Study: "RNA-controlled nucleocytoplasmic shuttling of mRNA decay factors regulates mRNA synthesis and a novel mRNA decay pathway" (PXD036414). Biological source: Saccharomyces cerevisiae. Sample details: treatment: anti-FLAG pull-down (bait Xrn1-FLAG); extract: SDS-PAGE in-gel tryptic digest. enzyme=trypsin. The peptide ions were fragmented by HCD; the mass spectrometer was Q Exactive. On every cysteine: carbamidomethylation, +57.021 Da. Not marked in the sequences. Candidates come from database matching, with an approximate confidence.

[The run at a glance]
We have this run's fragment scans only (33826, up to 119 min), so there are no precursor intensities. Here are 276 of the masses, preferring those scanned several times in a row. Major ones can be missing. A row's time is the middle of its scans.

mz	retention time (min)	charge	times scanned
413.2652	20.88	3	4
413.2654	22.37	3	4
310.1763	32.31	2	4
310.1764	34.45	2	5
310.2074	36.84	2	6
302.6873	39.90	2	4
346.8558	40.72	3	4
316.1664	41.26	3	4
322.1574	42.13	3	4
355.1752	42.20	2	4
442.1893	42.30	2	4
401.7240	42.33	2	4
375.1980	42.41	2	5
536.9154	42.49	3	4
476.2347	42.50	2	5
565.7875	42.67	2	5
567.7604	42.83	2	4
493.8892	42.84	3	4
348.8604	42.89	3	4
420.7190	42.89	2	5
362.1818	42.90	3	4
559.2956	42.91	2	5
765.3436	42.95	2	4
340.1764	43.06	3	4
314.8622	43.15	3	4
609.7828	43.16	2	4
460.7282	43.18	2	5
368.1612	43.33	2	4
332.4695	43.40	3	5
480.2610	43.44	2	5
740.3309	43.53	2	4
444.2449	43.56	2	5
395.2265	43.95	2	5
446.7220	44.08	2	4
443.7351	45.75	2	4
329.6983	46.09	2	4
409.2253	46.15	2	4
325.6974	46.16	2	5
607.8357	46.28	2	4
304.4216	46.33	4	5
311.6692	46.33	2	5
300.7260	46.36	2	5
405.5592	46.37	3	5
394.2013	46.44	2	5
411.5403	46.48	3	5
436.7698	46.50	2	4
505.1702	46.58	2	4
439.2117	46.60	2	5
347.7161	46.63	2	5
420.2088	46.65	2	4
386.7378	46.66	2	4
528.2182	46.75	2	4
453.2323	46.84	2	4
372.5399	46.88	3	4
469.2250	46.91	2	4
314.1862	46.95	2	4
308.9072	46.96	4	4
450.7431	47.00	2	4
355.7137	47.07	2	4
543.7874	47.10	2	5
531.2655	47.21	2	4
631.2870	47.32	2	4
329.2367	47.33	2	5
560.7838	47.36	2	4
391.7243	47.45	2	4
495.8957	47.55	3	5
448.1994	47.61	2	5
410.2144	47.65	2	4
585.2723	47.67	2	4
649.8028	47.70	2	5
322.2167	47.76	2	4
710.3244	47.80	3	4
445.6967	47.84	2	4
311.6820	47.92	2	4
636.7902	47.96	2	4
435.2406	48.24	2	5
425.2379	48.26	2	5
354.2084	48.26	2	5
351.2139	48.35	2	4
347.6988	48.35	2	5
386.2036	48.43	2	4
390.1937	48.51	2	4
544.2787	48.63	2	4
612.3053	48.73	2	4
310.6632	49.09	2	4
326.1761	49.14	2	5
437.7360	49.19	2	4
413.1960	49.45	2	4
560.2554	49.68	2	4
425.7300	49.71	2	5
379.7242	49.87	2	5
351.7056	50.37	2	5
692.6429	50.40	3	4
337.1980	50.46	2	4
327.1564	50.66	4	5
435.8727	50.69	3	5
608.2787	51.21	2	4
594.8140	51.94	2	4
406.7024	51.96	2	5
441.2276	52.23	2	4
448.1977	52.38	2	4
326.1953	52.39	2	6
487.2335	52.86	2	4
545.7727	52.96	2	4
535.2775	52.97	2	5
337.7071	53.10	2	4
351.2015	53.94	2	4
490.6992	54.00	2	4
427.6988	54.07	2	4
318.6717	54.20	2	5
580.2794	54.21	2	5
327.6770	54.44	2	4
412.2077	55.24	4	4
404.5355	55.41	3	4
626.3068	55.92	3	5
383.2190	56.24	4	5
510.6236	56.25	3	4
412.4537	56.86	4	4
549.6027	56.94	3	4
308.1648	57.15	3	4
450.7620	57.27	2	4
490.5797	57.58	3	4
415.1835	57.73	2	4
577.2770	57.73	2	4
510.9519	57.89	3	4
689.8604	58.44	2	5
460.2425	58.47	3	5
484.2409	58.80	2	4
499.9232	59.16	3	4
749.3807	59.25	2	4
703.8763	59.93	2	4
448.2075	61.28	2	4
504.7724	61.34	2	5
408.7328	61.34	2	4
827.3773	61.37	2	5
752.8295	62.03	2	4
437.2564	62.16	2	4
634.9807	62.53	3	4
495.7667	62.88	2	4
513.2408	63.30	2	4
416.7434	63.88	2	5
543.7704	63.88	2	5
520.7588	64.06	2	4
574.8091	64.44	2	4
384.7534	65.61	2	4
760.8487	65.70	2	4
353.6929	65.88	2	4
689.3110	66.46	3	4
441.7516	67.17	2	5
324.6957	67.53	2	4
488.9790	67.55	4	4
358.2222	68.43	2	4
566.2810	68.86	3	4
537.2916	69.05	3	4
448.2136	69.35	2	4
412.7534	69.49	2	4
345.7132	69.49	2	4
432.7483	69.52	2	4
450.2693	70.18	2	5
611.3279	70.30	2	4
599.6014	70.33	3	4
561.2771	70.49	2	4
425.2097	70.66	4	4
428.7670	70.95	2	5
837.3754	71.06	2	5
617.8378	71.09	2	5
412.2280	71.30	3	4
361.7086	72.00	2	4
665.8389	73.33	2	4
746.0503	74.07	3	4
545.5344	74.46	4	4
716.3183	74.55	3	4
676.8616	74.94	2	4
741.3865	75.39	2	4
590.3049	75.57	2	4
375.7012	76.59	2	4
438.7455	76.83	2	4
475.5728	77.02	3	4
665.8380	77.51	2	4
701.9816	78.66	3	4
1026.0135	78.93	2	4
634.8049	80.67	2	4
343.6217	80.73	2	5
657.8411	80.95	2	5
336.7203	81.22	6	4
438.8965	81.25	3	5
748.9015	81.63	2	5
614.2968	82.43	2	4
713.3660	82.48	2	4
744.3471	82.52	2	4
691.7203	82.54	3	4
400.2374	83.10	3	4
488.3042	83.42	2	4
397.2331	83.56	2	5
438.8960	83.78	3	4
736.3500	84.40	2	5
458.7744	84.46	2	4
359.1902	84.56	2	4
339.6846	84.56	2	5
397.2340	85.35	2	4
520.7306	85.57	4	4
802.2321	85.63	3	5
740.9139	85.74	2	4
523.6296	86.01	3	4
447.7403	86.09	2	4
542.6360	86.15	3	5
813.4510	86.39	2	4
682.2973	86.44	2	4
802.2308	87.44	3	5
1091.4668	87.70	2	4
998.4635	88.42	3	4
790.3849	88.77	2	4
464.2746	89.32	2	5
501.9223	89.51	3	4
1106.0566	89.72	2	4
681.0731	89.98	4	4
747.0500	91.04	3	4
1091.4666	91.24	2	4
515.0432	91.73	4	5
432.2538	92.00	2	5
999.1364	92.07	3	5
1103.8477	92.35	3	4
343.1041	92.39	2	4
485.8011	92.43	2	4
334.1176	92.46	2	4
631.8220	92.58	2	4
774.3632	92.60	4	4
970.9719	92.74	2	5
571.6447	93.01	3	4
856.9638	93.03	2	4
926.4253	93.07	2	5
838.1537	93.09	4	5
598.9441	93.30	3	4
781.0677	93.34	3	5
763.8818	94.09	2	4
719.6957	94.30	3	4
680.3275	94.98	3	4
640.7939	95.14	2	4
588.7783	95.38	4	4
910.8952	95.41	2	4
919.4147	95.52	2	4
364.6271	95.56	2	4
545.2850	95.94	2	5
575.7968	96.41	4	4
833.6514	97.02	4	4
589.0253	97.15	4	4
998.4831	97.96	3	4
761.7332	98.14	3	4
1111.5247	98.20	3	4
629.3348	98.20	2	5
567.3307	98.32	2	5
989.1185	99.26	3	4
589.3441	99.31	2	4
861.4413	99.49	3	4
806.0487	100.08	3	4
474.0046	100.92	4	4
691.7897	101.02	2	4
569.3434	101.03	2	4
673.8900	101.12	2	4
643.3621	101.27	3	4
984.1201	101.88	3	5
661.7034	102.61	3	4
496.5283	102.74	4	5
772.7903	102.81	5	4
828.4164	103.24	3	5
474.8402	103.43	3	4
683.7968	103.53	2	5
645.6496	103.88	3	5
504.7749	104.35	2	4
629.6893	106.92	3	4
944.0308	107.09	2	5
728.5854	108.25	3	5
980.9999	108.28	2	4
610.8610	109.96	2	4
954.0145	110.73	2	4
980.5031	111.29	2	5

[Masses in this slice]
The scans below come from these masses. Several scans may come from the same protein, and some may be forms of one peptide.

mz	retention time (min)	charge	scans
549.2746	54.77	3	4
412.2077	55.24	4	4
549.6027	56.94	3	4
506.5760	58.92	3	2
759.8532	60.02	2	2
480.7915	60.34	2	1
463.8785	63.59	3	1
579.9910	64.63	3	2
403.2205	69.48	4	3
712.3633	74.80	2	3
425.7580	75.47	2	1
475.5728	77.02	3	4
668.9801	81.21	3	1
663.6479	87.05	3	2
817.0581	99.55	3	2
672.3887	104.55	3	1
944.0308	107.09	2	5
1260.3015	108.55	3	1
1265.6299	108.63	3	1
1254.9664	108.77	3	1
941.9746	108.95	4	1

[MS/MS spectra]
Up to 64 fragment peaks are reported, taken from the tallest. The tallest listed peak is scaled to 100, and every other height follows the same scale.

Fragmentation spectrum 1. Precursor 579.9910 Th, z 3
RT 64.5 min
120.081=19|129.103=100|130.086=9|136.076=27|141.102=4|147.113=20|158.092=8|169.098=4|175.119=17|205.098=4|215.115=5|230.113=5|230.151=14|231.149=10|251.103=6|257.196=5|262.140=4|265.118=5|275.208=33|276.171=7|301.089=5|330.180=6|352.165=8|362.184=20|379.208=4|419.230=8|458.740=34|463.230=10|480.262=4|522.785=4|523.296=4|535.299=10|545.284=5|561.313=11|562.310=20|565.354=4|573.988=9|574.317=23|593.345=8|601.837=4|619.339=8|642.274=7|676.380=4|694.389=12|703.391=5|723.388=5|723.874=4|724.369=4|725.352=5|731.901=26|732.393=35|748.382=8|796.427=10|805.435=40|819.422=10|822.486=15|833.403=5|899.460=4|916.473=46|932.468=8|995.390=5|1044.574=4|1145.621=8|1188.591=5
Possible peptides: {"KFGFITKPAETQDKK": 0.99}
Source protein: 5'-3' exoribonuclease 1 (XRN1, P22147)
Matched peaks:
120.081 immonium F
129.103 y1-H2O
130.086 y1-NH3
141.102 PA-CO internal
147.113 y1
158.092 b3-H2O^2
169.098 PA internal
205.098 FG internal
230.113 TQ internal
230.151 TK internal
257.196 y2-H2O
275.208 y2
276.171 b2
352.165 FGF internal
419.230 GFIT internal
458.740 y8^2
463.230 b4-NH3
480.262 b4
522.785 y9^2
565.354 a5
573.988 parent-H2O^3
574.317 parent-NH3^3
593.345 b5
601.837 b11-H2O^2
619.339 y5
642.274 PAETQD internal
676.380 b6-H2O
694.389 b6
703.391 y12^2
723.874 b13-NH3^2
724.369 b13-NH3^2 M+1
731.901 y13^2
748.382 y6
796.427 b14^2
805.435 y14^2
819.422 y7
822.486 b7
916.473 y8
1044.574 y9
1145.621 y10

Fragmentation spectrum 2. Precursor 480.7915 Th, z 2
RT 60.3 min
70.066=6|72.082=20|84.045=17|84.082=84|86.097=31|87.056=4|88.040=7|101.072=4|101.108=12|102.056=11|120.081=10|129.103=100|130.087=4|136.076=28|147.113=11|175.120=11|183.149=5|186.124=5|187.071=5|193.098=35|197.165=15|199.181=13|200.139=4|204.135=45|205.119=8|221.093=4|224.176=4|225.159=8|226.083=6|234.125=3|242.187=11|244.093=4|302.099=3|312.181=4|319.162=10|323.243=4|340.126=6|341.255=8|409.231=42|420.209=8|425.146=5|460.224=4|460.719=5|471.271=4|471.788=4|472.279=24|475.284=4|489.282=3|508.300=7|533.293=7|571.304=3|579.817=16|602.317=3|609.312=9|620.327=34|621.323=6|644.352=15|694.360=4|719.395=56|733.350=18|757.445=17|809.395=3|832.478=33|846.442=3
Possible peptides: {"KLVSLTDGK": 0.99}
Source protein: 5'-3' exoribonuclease 1 (XRN1, P22147)
Matched peaks:
72.082 immonium V
84.082 immonium K-NH3
86.097 immonium L/I
88.040 immonium D
101.108 a1
129.103 y1-H2O
130.087 y1-NH3
147.113 y1
186.124 y2-H2O
204.135 y2
224.176 b2-H2O
225.159 b2-NH3
242.187 b2
319.162 y3
323.243 b3-H2O
341.255 b3
420.209 y4
471.788 parent-H2O^2
472.279 parent-NH3^2
533.293 y5
602.317 y6-H2O
620.327 y6
719.395 y7
757.445 b7
832.478 y8

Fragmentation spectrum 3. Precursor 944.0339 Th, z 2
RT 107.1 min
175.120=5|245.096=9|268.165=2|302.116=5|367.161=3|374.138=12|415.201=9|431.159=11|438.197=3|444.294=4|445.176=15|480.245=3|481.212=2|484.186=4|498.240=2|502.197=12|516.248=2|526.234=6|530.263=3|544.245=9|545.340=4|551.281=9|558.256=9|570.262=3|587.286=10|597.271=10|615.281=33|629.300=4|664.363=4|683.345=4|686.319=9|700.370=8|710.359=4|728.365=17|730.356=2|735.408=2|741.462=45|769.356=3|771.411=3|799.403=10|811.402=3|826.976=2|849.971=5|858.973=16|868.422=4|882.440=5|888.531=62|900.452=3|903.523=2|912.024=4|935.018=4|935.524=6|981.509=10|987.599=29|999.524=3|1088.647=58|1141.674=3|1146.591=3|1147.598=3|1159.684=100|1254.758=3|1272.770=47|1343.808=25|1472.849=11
Possible peptides: {"IGPM(ox)EAIATVFPVTGLVR": 0.90}
Source protein: 5'-3' exoribonuclease 1 (XRN1, P22147)
Matched peaks:
175.120 y1
245.096 PM(ox) internal
268.165 b3
302.116 GPM(ox) internal
374.138 PM(ox)E internal
415.201 b4
431.159 GPM(ox)E internal
444.294 y4
445.176 PM(ox)EA internal
480.245 b5-CH4SO
516.248 a5
526.234 b5-H2O
544.245 b5
545.340 y5
551.281 b6-CH4SO
558.256 PM(ox)EAI internal
587.286 a6
597.271 b6-H2O
615.281 b6
629.300 PM(ox)EAIA internal
664.363 b7-CH4SO
700.370 a7
710.359 b7-H2O
728.365 b7
735.408 b8-CH4SO
741.462 y7
771.411 a8
799.403 b8
826.976 y16-CH4SO^2
849.971 y16-H2O^2
858.973 y16^2
882.440 b9-H2O
888.531 y8
900.452 b9
912.024 parent-CH4SO^2
935.018 parent-H2O^2
935.524 b10-CH4SO
981.509 b10-H2O
987.599 y9
999.524 b10
1088.647 y10
1141.674 y11-H2O
1146.591 b11
1147.598 b11 M+1
1159.684 y11
1254.758 y12-H2O
1272.770 y12
1343.808 y13
1472.849 y14

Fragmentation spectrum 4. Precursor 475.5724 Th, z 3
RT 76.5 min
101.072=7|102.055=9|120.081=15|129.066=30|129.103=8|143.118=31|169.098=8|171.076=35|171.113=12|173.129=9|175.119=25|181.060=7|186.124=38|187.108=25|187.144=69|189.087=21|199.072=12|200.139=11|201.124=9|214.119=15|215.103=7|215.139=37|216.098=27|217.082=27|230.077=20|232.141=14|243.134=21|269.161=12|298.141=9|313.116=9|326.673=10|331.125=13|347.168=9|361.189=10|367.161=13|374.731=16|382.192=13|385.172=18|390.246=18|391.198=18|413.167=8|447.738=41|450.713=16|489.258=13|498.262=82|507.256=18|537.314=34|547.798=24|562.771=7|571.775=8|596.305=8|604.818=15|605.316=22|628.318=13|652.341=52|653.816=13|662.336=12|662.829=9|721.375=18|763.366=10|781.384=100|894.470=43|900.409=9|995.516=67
Possible peptides: {"TN(deam)NVTLEDFSKR": 0.80, "TNN(deam)VTLEDFSKR": 0.20}
Source protein: 5'-3' exoribonuclease 1 (XRN1, P22147)
Matched peaks for the leading candidate:
102.055 immonium E
120.081 immonium F
173.129 VT-CO internal
175.119 y1
186.124 NV-CO internal
187.144 TL-CO internal
189.087 a2
199.072 b2-H2O
201.124 VT internal
214.119 NV internal
215.139 TL internal
217.082 b2
230.077 N(deam)N internal
243.134 LE internal
269.161 y4^2
313.116 b3-H2O
326.673 y5^2
331.125 b3
382.192 y6-H2O^2
390.246 y3
391.198 y6^2
413.167 b4-NH3
447.738 y7^2
489.258 y8-H2O^2
498.262 y8^2
537.314 y4
547.798 y9^2
596.305 y10-NH3^2
604.818 y10^2
652.341 y5
653.816 y11-NH3^2
662.336 y11^2
781.384 y6
894.470 y7
995.516 y8

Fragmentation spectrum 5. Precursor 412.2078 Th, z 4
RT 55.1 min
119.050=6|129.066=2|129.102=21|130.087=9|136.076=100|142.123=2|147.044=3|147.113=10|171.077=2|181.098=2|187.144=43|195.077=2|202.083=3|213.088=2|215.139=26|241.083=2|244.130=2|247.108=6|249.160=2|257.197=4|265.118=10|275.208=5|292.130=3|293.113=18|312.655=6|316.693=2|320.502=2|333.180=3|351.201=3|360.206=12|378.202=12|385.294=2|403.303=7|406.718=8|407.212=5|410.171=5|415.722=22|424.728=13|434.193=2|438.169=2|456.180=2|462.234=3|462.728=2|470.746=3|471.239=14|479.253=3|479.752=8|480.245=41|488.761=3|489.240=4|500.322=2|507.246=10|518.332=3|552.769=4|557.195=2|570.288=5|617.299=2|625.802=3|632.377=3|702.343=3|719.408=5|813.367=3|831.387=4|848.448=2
Possible peptides: {"TIYEYQESNDKKK": 0.99}
Source protein: 5'-3' exoribonuclease 1 (XRN1, P22147)
Matched peaks:
129.102 y1-H2O
130.087 y1-NH3
136.076 immonium Y
147.113 y1
187.144 a2
202.083 SN internal
215.139 b2
244.130 DK internal
257.197 y2-H2O
265.118 YE-CO internal
275.208 y2
292.130 YQ internal
293.113 YE internal
316.693 y5^2
351.201 y6-H2O^2
360.206 y6^2
378.202 b3
385.294 y3-H2O
403.303 y3
415.722 y7-H2O^2
424.728 y7^2
438.169 YEY-H2O internal
456.180 YEY internal
479.253 a4
479.752 y8-H2O^2
480.245 y8-NH3^2
488.761 y8^2
489.240 b4-H2O
500.322 y4-H2O
507.246 b4
518.332 y4
570.288 y9^2
625.802 y10-H2O^2
632.377 y5
719.408 y6
848.448 y7

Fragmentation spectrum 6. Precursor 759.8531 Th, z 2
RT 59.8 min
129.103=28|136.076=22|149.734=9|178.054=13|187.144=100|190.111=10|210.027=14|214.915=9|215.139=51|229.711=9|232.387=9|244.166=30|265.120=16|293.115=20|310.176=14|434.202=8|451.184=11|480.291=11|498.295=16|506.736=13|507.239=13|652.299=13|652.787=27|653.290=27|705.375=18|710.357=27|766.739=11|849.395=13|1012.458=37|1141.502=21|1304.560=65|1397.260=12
Possible peptides: {"TIYEYQESN(deam)DKK": 0.40, "TIYEYQ(deam)ESNDKK": 0.40}
Source protein: 5'-3' exoribonuclease 1 (XRN1, P22147)
Matched peaks for the leading candidate:
129.103 y1-H2O
136.076 immonium Y
187.144 a2
215.139 b2
265.120 YE-CO internal
293.115 YE internal
506.736 y8^2
507.239 y8^2 M+1
652.299 b5-H2O
652.787 y10^2
653.290 y10^2 M+1
849.395 y7
1012.458 y8
1141.502 y9
1304.560 y10

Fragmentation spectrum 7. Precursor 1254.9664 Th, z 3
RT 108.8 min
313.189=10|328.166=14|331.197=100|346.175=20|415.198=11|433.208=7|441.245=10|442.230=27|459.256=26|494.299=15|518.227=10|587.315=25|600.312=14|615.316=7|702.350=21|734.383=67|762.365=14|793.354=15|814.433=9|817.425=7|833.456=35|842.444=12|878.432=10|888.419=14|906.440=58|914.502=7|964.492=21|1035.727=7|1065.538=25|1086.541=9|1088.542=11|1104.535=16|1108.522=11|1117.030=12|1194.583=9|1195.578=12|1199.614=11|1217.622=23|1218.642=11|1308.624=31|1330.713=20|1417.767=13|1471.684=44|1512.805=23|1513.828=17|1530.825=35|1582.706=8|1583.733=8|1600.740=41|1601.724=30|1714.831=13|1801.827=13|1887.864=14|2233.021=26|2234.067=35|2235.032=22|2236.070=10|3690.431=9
Possible peptides: {"LGAEM(ox)LAGFPTLLSLPFTSSLEYNETMVFQQPSK": 0.99}
Source protein: 5'-3' exoribonuclease 1 (XRN1, P22147)
Matched peaks:
313.189 y3-H2O
328.166 FPT-H2O internal
331.197 y3
346.175 FPT internal
433.208 PFTS internal
441.245 y4-H2O
442.230 y4-NH3
459.256 y4
518.227 b5
587.315 y5
702.350 b7
734.383 y6
833.456 y7
842.444 b9-CH4SO
906.440 b9
964.492 y8
1065.538 y9
1104.535 b11
1108.522 y19-NH3^2
1117.030 y19^2
1194.583 y10
1195.578 y10 M+1
1199.614 b12-H2O
1217.622 b12
1308.624 y11
1330.713 b13
1471.684 y12
1512.805 b15-H2O
1530.825 b15
1582.706 y13-H2O
1600.740 y13
1887.864 y16

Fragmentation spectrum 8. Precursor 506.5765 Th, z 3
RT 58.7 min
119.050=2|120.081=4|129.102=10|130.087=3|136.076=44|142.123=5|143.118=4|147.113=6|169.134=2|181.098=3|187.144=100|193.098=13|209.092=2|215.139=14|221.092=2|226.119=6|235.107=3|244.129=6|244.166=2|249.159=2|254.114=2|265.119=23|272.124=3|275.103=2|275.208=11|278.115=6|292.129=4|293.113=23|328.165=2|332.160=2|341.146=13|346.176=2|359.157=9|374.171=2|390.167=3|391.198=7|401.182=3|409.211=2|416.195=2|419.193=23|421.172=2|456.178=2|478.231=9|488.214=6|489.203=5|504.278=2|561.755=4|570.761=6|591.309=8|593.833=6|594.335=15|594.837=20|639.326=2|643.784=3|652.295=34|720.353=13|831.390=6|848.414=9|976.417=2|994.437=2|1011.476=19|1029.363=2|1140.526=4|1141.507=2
Against scan 5, this peptide measures about 128.09 Da lighter. The peaks in common include scan 5's b2, y1 and y2. Shifted by that mass: that scan's y5 to 504.278 (y4 here), y6 to 591.309 (y5 here), y7 to 720.353 (y6 here).
Possible peptides: {"TIYEYQESNDKK": 0.99}
Source protein: 5'-3' exoribonuclease 1 (XRN1, P22147)
Matched peaks:
129.102 y1-H2O
130.087 y1-NH3
136.076 immonium Y
147.113 y1
187.144 a2
215.139 b2
244.129 y4-NH3^2
265.119 YE-CO internal
275.103 YE-H2O internal
275.208 y2
292.129 YQ internal
293.113 YE internal
416.195 y7-NH3^2
421.172 EYQ internal
456.178 YEY internal
504.278 y4
561.755 y9-H2O^2
570.761 y9^2
591.309 y5
643.784 y10-NH3^2
652.295 y10^2
720.353 y6
831.390 y7-NH3
848.414 y7
1011.476 y8
1140.526 y9

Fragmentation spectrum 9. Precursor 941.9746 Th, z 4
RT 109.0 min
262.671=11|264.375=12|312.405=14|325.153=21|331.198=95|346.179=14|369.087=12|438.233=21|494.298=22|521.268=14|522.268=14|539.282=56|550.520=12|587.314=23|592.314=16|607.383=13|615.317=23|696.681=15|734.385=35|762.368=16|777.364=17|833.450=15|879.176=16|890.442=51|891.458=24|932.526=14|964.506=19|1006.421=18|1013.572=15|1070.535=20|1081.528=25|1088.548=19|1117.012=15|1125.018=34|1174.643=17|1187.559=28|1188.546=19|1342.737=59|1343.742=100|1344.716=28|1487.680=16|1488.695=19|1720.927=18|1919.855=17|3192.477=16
Possible peptides: {"LGAEMLAGFPTLLSLPFTSSLEYNETM(ox)VFQQPSK isolated at M+2": 0.90}
Source protein: 5'-3' exoribonuclease 1 (XRN1, P22147)
Matched peaks:
331.198 y3
587.314 y5
615.317 b6
734.385 y6
833.450 y7
890.442 b9
1070.535 b11-H2O
1081.528 y9
1088.548 b11
1125.018 y19^2
1487.680 y12
1488.695 y12 M+1

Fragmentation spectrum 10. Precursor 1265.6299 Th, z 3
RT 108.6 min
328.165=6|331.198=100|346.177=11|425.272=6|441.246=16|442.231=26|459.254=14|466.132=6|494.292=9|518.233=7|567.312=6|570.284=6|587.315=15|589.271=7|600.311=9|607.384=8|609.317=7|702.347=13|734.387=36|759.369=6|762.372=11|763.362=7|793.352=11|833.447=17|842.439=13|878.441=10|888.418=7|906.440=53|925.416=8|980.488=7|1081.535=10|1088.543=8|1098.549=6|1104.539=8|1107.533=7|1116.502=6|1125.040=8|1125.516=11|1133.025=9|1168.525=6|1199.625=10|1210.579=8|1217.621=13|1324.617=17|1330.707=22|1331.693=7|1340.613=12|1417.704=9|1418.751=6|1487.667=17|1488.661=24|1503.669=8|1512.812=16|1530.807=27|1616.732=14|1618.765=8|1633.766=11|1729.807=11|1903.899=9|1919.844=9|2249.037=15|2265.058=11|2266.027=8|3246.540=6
Possible peptides: {"LGAEM(ox)LAGFPTLLSLPFTSSLEYNETM(diox)VFQQPSK": 0.35}
Source protein: 5'-3' exoribonuclease 1 (XRN1, P22147), if the peptide is right
Matched peaks:
328.165 FPT-H2O internal
331.198 y3
346.177 FPT internal
441.246 y4-H2O
442.231 y4-NH3
459.254 y4
518.233 b5
567.312 b6-CH4SO
570.284 y5-NH3
587.315 y5
702.347 b7
734.387 y6
759.369 b8
833.447 y7
842.439 b9-CH4SO
878.441 a9
888.418 b9-H2O
906.440 b9
1104.539 b11
1133.025 y19^2
1199.625 b12-H2O
1217.621 b12
1330.707 b13
1340.613 y11
1503.669 y12
1512.812 b15-H2O
1530.807 b15
1919.844 y16
2265.058 y19

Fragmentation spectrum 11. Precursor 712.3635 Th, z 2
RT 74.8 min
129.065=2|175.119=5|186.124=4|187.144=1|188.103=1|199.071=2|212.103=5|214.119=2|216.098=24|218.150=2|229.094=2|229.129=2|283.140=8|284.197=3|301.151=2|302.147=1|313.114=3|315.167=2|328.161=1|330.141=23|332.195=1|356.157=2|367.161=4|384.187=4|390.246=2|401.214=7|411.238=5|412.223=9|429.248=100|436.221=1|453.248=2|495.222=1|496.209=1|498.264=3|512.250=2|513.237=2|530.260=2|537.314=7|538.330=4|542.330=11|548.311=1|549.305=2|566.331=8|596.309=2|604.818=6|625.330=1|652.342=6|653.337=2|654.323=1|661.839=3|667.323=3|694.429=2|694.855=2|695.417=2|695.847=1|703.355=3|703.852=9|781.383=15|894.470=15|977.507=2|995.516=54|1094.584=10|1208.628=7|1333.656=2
Possible peptides: {"TNNVTLEDFSKR": 0.99}
Source protein: 5'-3' exoribonuclease 1 (XRN1, P22147)
Matched peaks:
175.119 y1
186.124 NV-CO internal
188.103 a2
199.071 b2-NH3
214.119 NV internal
216.098 b2
229.094 NN internal
302.147 a3
313.114 b3-NH3
315.167 NVT internal
328.161 NNV internal
330.141 b3
390.246 y3
498.264 y8^2
512.250 b5-H2O
530.260 b5
537.314 y4
596.309 y10-NH3^2
604.818 y10^2
625.330 b6-H2O
652.342 y5
661.839 y11^2
703.355 parent-H2O^2
703.852 parent-NH3^2
781.383 y6
894.470 y7
977.507 y8-H2O
995.516 y8
1094.584 y9
1208.628 y10

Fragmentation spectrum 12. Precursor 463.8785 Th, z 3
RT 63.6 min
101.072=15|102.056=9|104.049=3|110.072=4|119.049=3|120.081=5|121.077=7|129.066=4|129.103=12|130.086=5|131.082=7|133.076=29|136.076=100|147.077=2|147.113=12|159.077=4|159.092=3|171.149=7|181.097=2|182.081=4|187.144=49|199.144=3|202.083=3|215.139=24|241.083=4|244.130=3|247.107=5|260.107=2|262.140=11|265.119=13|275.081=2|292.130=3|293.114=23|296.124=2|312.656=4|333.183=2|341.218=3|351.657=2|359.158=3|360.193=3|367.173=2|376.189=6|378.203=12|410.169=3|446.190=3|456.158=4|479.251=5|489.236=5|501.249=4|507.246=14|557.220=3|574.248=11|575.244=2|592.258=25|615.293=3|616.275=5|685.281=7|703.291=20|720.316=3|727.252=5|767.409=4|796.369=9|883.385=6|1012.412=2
Against scan 8, this peptide measures about 128.09 Da lighter. Recurring here: scan 8's b2 and y1. Shifted by that mass: scan 8's y6 to 592.258 (y5 here), y7 to 720.316 (y6 here), y8 to 883.385 (y7 here).
Possible peptides: {"TIYEYQESNDK": 0.99}
Source protein: 5'-3' exoribonuclease 1 (XRN1, P22147)
Matched peaks:
101.072 immonium Q
102.056 immonium E
129.103 y1-H2O
130.086 y1-NH3
136.076 immonium Y
147.113 y1
187.144 a2
202.083 SN internal
215.139 b2
244.130 y2-H2O
262.140 y2
265.119 YE-CO internal
292.130 YQ internal
293.114 YE internal
351.657 y6-H2O^2
359.158 y3-NH3
360.193 b3-H2O
378.203 b3
446.190 y4-NH3
479.251 a4
489.236 b4-H2O
507.246 b4
574.248 y5-H2O
592.258 y5
703.291 y6-NH3
720.316 y6
883.385 y7

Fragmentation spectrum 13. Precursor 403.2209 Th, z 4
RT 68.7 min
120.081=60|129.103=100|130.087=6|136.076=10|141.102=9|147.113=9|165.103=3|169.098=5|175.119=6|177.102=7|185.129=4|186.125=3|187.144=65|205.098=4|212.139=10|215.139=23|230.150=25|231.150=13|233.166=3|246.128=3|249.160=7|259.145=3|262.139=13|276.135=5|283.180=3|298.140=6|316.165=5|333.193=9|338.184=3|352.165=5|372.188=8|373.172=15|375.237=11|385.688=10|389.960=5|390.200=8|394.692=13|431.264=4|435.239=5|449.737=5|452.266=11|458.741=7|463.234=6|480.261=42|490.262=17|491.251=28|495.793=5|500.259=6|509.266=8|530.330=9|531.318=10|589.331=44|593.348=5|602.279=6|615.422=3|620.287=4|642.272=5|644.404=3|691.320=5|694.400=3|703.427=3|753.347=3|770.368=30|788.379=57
Against scan 1, this peptide measures about 128.10 Da lighter. The peaks in common include that scan's b4, b5, b6 and y1. Moved by the same mass, divided by the ion's charge: scan 1's y5 to 491.251 (y4 here), y6 to 620.287 (y5 here), y7 to 691.320 (y6 here), y8 to 788.379 (y7 here), y8^2 to 394.692 (y7^2 here).
Possible peptides: {"KFGFITKPAETQDK": 0.99}
Source protein: 5'-3' exoribonuclease 1 (XRN1, P22147)
Matched peaks:
120.081 immonium F
129.103 y1-H2O
130.087 y1-NH3
141.102 PA-CO internal
147.113 y1
169.098 PA internal
177.102 FG-CO internal
187.144 IT-CO internal
205.098 FG internal
212.139 TK-H2O internal
215.139 IT internal
230.150 TK internal
246.128 y4^2
259.145 b2-NH3
262.139 y2
298.140 PAE internal
316.165 b3-NH3
333.193 b3
352.165 FGF internal
372.188 y3-H2O
373.172 y3-NH3
385.688 y7-H2O^2
390.200 y3
394.692 y7^2
449.737 y8-H2O^2
452.266 a4
458.741 y8^2
463.234 b4-NH3
480.261 b4
491.251 y4
495.793 b9^2
500.259 y9-H2O^2
509.266 y9^2
593.348 b5
602.279 y5-H2O
620.287 y5
642.272 PAETQD internal
691.320 y6
694.400 b6
770.368 y7-H2O
788.379 y7

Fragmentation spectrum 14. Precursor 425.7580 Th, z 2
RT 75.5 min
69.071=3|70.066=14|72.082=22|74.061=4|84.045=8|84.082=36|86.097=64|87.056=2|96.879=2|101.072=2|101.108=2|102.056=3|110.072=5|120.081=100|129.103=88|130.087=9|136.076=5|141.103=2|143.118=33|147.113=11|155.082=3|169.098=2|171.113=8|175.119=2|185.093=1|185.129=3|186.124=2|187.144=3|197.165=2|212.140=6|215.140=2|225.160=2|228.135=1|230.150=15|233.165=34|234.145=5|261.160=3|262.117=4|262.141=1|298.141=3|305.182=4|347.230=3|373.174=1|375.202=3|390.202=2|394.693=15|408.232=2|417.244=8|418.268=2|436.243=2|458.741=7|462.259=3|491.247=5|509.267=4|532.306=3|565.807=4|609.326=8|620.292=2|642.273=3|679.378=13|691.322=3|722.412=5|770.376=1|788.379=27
Possible peptides: {"KLFN(deam)SLK": 0.80}
Source protein: 5'-3' exoribonuclease 1 (XRN1, P22147), if the peptide is right
Matched peaks:
84.082 immonium K-NH3
86.097 immonium L/I
101.108 a1
120.081 immonium F
129.103 y1-H2O
130.087 y1-NH3
147.113 y1
225.160 b2-NH3
347.230 y3
417.244 parent-NH3^2
462.259 y4
609.326 y5
722.412 y6

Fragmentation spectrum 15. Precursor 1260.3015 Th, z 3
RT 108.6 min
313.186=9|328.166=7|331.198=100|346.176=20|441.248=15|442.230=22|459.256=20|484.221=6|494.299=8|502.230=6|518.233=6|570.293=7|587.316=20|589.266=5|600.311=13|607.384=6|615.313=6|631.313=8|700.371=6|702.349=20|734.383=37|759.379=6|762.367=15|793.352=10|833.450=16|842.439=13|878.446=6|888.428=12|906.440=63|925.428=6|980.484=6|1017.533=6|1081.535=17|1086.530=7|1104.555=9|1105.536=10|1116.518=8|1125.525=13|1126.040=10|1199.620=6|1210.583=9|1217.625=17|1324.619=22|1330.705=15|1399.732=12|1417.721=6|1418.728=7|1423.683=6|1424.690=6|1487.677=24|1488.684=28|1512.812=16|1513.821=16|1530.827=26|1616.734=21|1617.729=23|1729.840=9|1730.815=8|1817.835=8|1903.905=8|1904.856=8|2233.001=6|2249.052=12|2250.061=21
Compared with scan 7, this peptide measures about 16.01 Da heavier. Shared peaks include scan 7's b12, b13, b15, y3, y4, y5, y6 and y7. Moved by the same mass: scan 7's y8 to 980.484, y9 to 1081.535, y10 to 1210.583, y11 to 1324.619, y12 to 1487.677.
Possible peptides: {"LGAEM(ox)LAGFPTLLSLPFTSSLEYNETM(ox)VFQQPSK": 0.90}
Source protein: 5'-3' exoribonuclease 1 (XRN1, P22147)
Matched peaks:
313.186 y3-H2O
328.166 FPT-H2O internal
331.198 y3
346.176 FPT internal
441.248 y4-H2O
442.230 y4-NH3
459.256 y4
518.233 b5
570.293 y5-NH3
587.316 y5
631.313 b6
702.349 b7
734.383 y6
759.379 b8
833.450 y7
842.439 b9-CH4SO
878.446 a9
888.428 b9-H2O
906.440 b9
980.484 y8
1017.533 y9-CH4SO
1081.535 y9
1086.530 b11-H2O
1104.555 b11
1116.518 y19-NH3^2
1199.620 b12-H2O
1210.583 y10
1217.625 b12
1324.619 y11
1330.705 b13
1399.732 b14-H2O
1417.721 b14
1418.728 b14 M+1
1423.683 y12-CH4SO
1424.690 y12-CH4SO M+1
1487.677 y12
1488.684 y12 M+1
1512.812 b15-H2O
1513.821 b15-H2O M+1
1530.827 b15
1616.734 y13
1617.729 y13 M+1
1903.905 y16
2249.052 y19
2250.061 y19 M+1

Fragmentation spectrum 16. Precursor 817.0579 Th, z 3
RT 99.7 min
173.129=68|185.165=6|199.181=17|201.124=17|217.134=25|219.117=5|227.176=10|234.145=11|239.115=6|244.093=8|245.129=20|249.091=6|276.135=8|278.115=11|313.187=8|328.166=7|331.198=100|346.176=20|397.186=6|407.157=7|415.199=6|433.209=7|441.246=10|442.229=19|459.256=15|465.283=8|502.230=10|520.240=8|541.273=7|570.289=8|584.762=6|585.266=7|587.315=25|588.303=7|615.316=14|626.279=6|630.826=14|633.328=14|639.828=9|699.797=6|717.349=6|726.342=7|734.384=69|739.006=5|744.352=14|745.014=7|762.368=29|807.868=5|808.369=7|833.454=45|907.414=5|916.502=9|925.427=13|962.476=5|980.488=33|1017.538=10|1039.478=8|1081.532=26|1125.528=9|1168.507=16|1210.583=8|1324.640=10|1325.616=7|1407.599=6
Relative to scan 7, the neutral mass is about 1313.73 Da lighter. The peaks in common include that scan's y3, y4, y5 and y6.
Possible peptides: {"SLPFTSSLEYNETM(ox)VFQQPSK": 0.99}
Source protein: 5'-3' exoribonuclease 1 (XRN1, P22147)
Matched peaks:
173.129 a2
201.124 b2
217.134 PF-CO internal
234.145 y2
244.093 NE internal
245.129 PF internal
249.091 TM(ox) internal
276.135 FQ internal
278.115 YN internal
313.187 y3-H2O
328.166 PFT-H2O internal
331.198 y3
346.176 PFT internal
407.157 EYN internal
433.209 PFTS internal
441.246 y4-H2O
442.229 y4-NH3
459.256 y4
520.240 LEYN internal
541.273 y9^2
570.289 y5-NH3
587.315 y5
615.316 b6-H2O
633.328 b6
717.349 y6-NH3
734.384 y6
744.352 y12^2
833.454 b8
962.476 b9
980.488 y8
1017.538 y9-CH4SO
1081.532 y9
1125.528 b10
1210.583 y10
1324.640 y11

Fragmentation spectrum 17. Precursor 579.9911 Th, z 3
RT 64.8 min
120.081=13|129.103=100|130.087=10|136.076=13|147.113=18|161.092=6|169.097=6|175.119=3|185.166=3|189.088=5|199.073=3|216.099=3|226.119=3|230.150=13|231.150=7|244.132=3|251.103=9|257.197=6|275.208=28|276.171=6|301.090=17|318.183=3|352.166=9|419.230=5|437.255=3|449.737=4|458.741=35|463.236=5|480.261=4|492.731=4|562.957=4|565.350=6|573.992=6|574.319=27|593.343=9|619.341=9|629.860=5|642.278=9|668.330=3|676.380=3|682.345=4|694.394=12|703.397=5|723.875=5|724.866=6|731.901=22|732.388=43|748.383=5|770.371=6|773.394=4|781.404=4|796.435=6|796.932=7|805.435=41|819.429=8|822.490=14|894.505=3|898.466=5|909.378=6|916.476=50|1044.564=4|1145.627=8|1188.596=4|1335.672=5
Same precursor as scan 1 and at about the same time. Shared peaks include that scan's y7, y8, y8^2, y9, y10, y12^2, y13^2 and y14^2.
Possible peptides: {"KFGFITKPAETQDKK": 0.99}
Source protein: 5'-3' exoribonuclease 1 (XRN1, P22147)
Matched peaks:
120.081 immonium F
129.103 y1-H2O
130.087 y1-NH3
147.113 y1
169.097 PA internal
230.150 TK internal
244.132 DK internal
257.197 y2-H2O
275.208 y2
276.171 b2
318.183 GFI internal
352.166 FGF internal
419.230 GFIT internal
449.737 y8-H2O^2
458.741 y8^2
463.236 b4-NH3
480.261 b4
565.350 a5
573.992 parent-H2O^3
574.319 parent-NH3^3
593.343 b5
619.341 y5
629.860 y11^2
642.278 PAETQD internal
676.380 b6-H2O
694.394 b6
703.397 y12^2
723.875 b13-NH3^2
731.901 y13^2
732.388 b13^2
748.383 y6
796.435 b14^2
796.932 y14-NH3^2
805.435 y14^2
819.429 y7
822.490 b7
898.466 y8-H2O
916.476 y8
1044.564 y9
1145.627 y10

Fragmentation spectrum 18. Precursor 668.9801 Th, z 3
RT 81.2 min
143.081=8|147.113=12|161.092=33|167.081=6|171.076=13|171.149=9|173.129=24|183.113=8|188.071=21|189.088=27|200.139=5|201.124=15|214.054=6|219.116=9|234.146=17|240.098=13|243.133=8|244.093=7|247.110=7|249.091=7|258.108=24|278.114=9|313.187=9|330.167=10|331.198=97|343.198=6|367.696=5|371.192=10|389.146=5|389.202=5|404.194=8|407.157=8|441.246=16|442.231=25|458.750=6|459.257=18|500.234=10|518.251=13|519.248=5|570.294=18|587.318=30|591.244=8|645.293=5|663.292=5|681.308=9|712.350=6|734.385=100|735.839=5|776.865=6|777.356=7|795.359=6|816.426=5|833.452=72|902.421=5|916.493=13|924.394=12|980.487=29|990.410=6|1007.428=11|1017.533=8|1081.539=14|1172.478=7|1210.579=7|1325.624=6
Against scan 16, the neutral mass is about 444.23 Da lighter. Recurring here: scan 16's y2, y3, y4, y5, y6, y8, y9 and y10. Shifted by that mass: that scan's b6 to 189.088 (b2 here), b9 to 518.251 (b5 here), b10 to 681.308 (b6 here).
Possible peptides: {"TSSLEYNETM(ox)VFQQPSK": 0.99}
Source protein: 5'-3' exoribonuclease 1 (XRN1, P22147)
Matched peaks:
147.113 y1
161.092 a2
171.076 b2-H2O
173.129 SL-CO internal
183.113 SL-H2O internal
189.088 b2
201.124 SL internal
219.116 M(ox)V-CO internal
234.146 y2
243.133 LE internal
244.093 NE internal
247.110 M(ox)V internal
249.091 TM(ox) internal
258.108 b3-H2O
278.114 YN internal
313.187 y3-H2O
330.167 SLE internal
331.198 y3
367.696 y6^2
371.192 b4-H2O
389.146 EYN-H2O internal
389.202 b4
404.194 FQQ internal
407.157 EYN internal
441.246 y4-H2O
442.231 y4-NH3
459.257 y4
500.234 b5-H2O
518.251 b5
570.294 y5-NH3
587.318 y5
681.308 b6
734.385 y6
735.839 y12-NH3^2
795.359 b7
816.426 y7-NH3
833.452 y7
916.493 y8-CH4SO
924.394 b8
980.487 y8
1007.428 b9-H2O
1017.533 y9-CH4SO
1081.539 y9
1172.478 b10
1210.579 y10

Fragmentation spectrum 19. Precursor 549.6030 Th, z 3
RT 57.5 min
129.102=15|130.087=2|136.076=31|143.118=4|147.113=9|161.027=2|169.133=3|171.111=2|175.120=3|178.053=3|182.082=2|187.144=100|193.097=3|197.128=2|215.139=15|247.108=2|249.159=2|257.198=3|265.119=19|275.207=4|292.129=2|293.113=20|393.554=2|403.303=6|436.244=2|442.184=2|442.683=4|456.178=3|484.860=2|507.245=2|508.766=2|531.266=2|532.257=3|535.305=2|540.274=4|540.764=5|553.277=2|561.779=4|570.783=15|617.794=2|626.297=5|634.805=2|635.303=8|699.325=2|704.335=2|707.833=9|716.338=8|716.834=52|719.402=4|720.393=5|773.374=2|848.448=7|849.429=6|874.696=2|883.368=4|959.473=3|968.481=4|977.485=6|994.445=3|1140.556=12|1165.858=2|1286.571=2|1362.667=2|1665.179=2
Compared with scan 5, this peptide measures about 0.99 Da heavier. The peaks in common include that scan's b2, b4, y1, y2, y3, y6 and y7. Moved by the same mass, divided by the ion's charge: that scan's y9^2 to 570.783.
Possible peptides: {"TIYEYQ(deam)ESNDKKK": 0.75, "TIYEYQESN(deam)DKKK": 0.20}
Source protein: 5'-3' exoribonuclease 1 (XRN1, P22147)
Matched peaks for the leading candidate:
129.102 y1-H2O
130.087 y1-NH3
136.076 immonium Y
147.113 y1
187.144 a2
197.128 b2-H2O
215.139 b2
257.198 y2-H2O
265.119 YE-CO internal
275.207 y2
293.113 YE internal
403.303 y3
456.178 YEY internal
507.245 b4
561.779 y9-H2O^2
570.783 y9^2
626.297 y10-H2O^2
635.303 y10^2
707.833 y11-H2O^2
716.834 y11^2
719.402 y6
773.374 y12^2
848.448 y7
959.473 y8-H2O
977.485 y8
1140.556 y9

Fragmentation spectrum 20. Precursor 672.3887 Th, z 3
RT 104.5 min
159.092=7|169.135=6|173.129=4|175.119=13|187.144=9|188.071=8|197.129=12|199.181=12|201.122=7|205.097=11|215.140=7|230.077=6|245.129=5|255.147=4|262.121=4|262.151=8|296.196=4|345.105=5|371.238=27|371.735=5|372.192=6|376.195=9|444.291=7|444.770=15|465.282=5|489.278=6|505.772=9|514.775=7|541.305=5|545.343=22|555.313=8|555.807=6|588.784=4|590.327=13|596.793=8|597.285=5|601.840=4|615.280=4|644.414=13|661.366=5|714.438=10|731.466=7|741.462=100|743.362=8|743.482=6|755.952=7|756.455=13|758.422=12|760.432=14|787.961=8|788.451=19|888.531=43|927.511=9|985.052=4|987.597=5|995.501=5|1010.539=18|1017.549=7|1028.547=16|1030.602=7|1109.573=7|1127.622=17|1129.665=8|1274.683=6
Against scan 3, the neutral mass is about 128.09 Da heavier. Recurring here: scan 3's y1, y4, y5, y7, y8 and y9. Moved by the same mass: scan 3's b8 to 927.511 (b9 here), b9 to 1028.547 (b10 here), b10 to 1127.622 (b11 here), b11 to 1274.683 (b12 here).
Possible peptides: {"KIGPM(ox)EAIATVFPVTGLVR": 0.90}
Source protein: 5'-3' exoribonuclease 1 (XRN1, P22147)
Matched peaks:
169.135 PV-CO internal
173.129 TV-CO internal
175.119 y1
197.129 PV internal
201.122 TV internal
245.129 FP internal
371.238 y7^2
372.192 b7^2
444.291 y4
444.770 y8^2
505.772 b10-H2O^2
514.775 b10^2
545.343 y5
555.313 b11-H2O^2
644.414 y6
741.462 y7
888.531 y8
927.511 b9
987.597 y9
1010.539 b10-H2O
1028.547 b10
1127.622 b11
1274.683 b12

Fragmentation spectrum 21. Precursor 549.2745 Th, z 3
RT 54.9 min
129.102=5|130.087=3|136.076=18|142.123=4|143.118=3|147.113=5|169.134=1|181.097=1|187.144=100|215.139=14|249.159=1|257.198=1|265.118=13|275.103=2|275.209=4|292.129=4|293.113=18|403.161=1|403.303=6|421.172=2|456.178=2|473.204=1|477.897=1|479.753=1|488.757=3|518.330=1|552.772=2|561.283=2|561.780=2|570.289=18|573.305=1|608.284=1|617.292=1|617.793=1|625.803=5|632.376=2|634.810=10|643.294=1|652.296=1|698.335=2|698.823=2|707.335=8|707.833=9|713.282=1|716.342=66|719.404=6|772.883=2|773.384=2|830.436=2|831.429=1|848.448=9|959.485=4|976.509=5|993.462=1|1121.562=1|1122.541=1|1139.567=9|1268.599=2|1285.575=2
The same neutral mass as scan 5, at another charge and at about the same time. Recurring here: that scan's y2, y3, y4, y5, y6, y7, y8^2 and y9^2.
Possible peptides: {"TIYEYQESNDKKK": 0.99}
Source protein: 5'-3' exoribonuclease 1 (XRN1, P22147)
Matched peaks:
129.102 y1-H2O
130.087 y1-NH3
136.076 immonium Y
147.113 y1
187.144 a2
215.139 b2
257.198 y2-H2O
265.118 YE-CO internal
275.103 YE-H2O internal
275.209 y2
292.129 YQ internal
293.113 YE internal
403.161 EYQ-H2O internal
403.303 y3
421.172 EYQ internal
456.178 YEY internal
477.897 y11^3
479.753 y8-H2O^2
488.757 y8^2
518.330 y4
561.283 y9-H2O^2
561.780 y9-NH3^2
570.289 y9^2
625.803 y10-H2O^2
632.376 y5
634.810 y10^2
652.296 b5-H2O
707.335 y11-H2O^2
707.833 y11-NH3^2
716.342 y11^2
719.404 y6
772.883 y12^2
773.384 y12^2 M+1
830.436 y7-H2O
831.429 y7-NH3
848.448 y7
959.485 y8-NH3
976.509 y8
1121.562 y9-H2O
1122.541 y9-NH3
1139.567 y9

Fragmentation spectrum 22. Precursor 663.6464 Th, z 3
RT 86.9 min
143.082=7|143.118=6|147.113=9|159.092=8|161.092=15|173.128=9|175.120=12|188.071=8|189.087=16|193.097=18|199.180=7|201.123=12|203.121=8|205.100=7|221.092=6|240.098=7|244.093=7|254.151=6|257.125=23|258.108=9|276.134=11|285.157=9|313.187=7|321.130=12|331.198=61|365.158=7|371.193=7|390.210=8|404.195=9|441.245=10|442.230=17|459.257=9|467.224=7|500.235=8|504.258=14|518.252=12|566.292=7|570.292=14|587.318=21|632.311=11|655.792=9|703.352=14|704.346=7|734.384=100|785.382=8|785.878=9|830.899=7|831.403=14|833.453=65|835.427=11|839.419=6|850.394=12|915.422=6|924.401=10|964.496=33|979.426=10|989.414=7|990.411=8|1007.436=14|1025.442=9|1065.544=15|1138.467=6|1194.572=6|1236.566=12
Against scan 18, the neutral mass is about 16.00 Da lighter. Recurring here: that scan's b2, b8, y1, y3, y4, y5, y6 and y7. Moved by the same mass: that scan's y8 to 964.496, y9 to 1065.544.
Possible peptides: {"TSSLEYNETMVFQQPSK": 0.99}
Source protein: 5'-3' exoribonuclease 1 (XRN1, P22147)
Matched peaks:
147.113 y1
161.092 a2
173.128 SL-CO internal
189.087 b2
201.123 SL internal
244.093 NE internal
257.125 QQ internal
258.108 b3-H2O
276.134 FQ internal
285.157 y5-H2O^2
313.187 y3-H2O
331.198 y3
371.193 b4-H2O
404.195 FQQ internal
441.245 y4-H2O
442.230 y4-NH3
459.257 y4
500.235 b5-H2O
570.292 y5-NH3
587.318 y5
734.384 y6
833.453 y7
924.401 b8
964.496 y8
1007.436 b9-H2O
1025.442 b9
1065.544 y9
1138.467 b10-H2O

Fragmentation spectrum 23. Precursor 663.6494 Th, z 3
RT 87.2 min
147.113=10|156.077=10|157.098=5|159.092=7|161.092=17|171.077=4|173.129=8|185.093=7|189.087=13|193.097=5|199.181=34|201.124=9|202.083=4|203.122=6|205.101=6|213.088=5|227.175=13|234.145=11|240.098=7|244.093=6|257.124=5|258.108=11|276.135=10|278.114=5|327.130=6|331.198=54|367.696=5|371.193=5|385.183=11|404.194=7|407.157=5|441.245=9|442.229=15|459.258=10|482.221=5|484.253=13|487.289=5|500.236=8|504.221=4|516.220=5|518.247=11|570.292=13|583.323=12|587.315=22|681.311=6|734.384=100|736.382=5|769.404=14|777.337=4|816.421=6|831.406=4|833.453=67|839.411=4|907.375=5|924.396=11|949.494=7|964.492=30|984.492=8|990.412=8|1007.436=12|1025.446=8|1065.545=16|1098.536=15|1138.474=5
Same precursor as scan 22 and at about the same time. The peaks in common include scan 22's y1, y3, y4, y5, y6, y7, y8 and y9.
Possible peptides: {"TSSLEYNETMVFQQPSK": 0.99}
Source protein: 5'-3' exoribonuclease 1 (XRN1, P22147)
Matched peaks:
147.113 y1
157.098 y3-H2O^2
161.092 a2
171.077 b2-H2O
173.129 SL-CO internal
185.093 PS internal
189.087 b2
201.124 SL internal
234.145 y2
244.093 NE internal
257.124 QQ internal
258.108 b3-H2O
276.135 FQ internal
278.114 YN internal
331.198 y3
367.696 y6^2
371.193 b4-H2O
404.194 FQQ internal
407.157 EYN internal
441.245 y4-H2O
442.229 y4-NH3
459.258 y4
500.236 b5-H2O
518.247 b5
570.292 y5-NH3
587.315 y5
681.311 b6
734.384 y6
777.337 b7-H2O
816.421 y7-NH3
833.453 y7
907.375 b8-NH3
924.396 b8
964.492 y8
1007.436 b9-H2O
1025.446 b9
1065.545 y9
1138.474 b10-H2O

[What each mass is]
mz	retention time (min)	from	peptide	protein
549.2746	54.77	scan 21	TIYEYQESNDKKK	XRN1
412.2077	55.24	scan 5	TIYEYQESNDKKK	XRN1
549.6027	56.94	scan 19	TIYEYQ(deam)ESNDKKK (site uncertain)	XRN1
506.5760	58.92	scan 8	TIYEYQESNDKK	XRN1
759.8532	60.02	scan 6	TIYEYQESN(deam)DKK (site uncertain)	XRN1
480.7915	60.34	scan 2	KLVSLTDGK	XRN1
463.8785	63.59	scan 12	TIYEYQESNDK	XRN1
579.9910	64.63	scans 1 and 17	KFGFITKPAETQDKK	XRN1
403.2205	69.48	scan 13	KFGFITKPAETQDK	XRN1
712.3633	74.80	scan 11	TNNVTLEDFSKR	XRN1
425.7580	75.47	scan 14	KLFN(deam)SLK (uncertain)	XRN1, if the peptide is right
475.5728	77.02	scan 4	TN(deam)NVTLEDFSKR (site uncertain)	XRN1
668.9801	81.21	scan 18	TSSLEYNETM(ox)VFQQPSK	XRN1
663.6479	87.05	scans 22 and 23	TSSLEYNETMVFQQPSK	XRN1
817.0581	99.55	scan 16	SLPFTSSLEYNETM(ox)VFQQPSK	XRN1
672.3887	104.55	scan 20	KIGPM(ox)EAIATVFPVTGLVR	XRN1
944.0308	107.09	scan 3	IGPM(ox)EAIATVFPVTGLVR	XRN1
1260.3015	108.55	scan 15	LGAEM(ox)LAGFPTLLSLPFTSSLEYNETM(ox)VFQQPSK	XRN1
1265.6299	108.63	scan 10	LGAEM(ox)LAGFPTLLSLPFTSSLEYNETM(diox)VFQQPSK (only a guess)	XRN1, if the peptide is right
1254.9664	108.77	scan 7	LGAEM(ox)LAGFPTLLSLPFTSSLEYNETMVFQQPSK	XRN1
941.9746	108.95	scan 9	LGAEMLAGFPTLLSLPFTSSLEYNETM(ox)VFQQPSK isolated at M+2	XRN1

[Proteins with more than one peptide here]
- Scans 1, 2, 3, 4, 5, 6, 7, 8, 9, 11, 12, 13, 15, 16, 17, 18, 19, 20, 21, 22 and 23: 12 peptides of 5'-3' exoribonuclease 1 (XRN1, P22147). These scans cover residues 730-763, 777-788, 805-840 and 860-878 of its 1528 residues. Scans 10 and 14 may belong here too.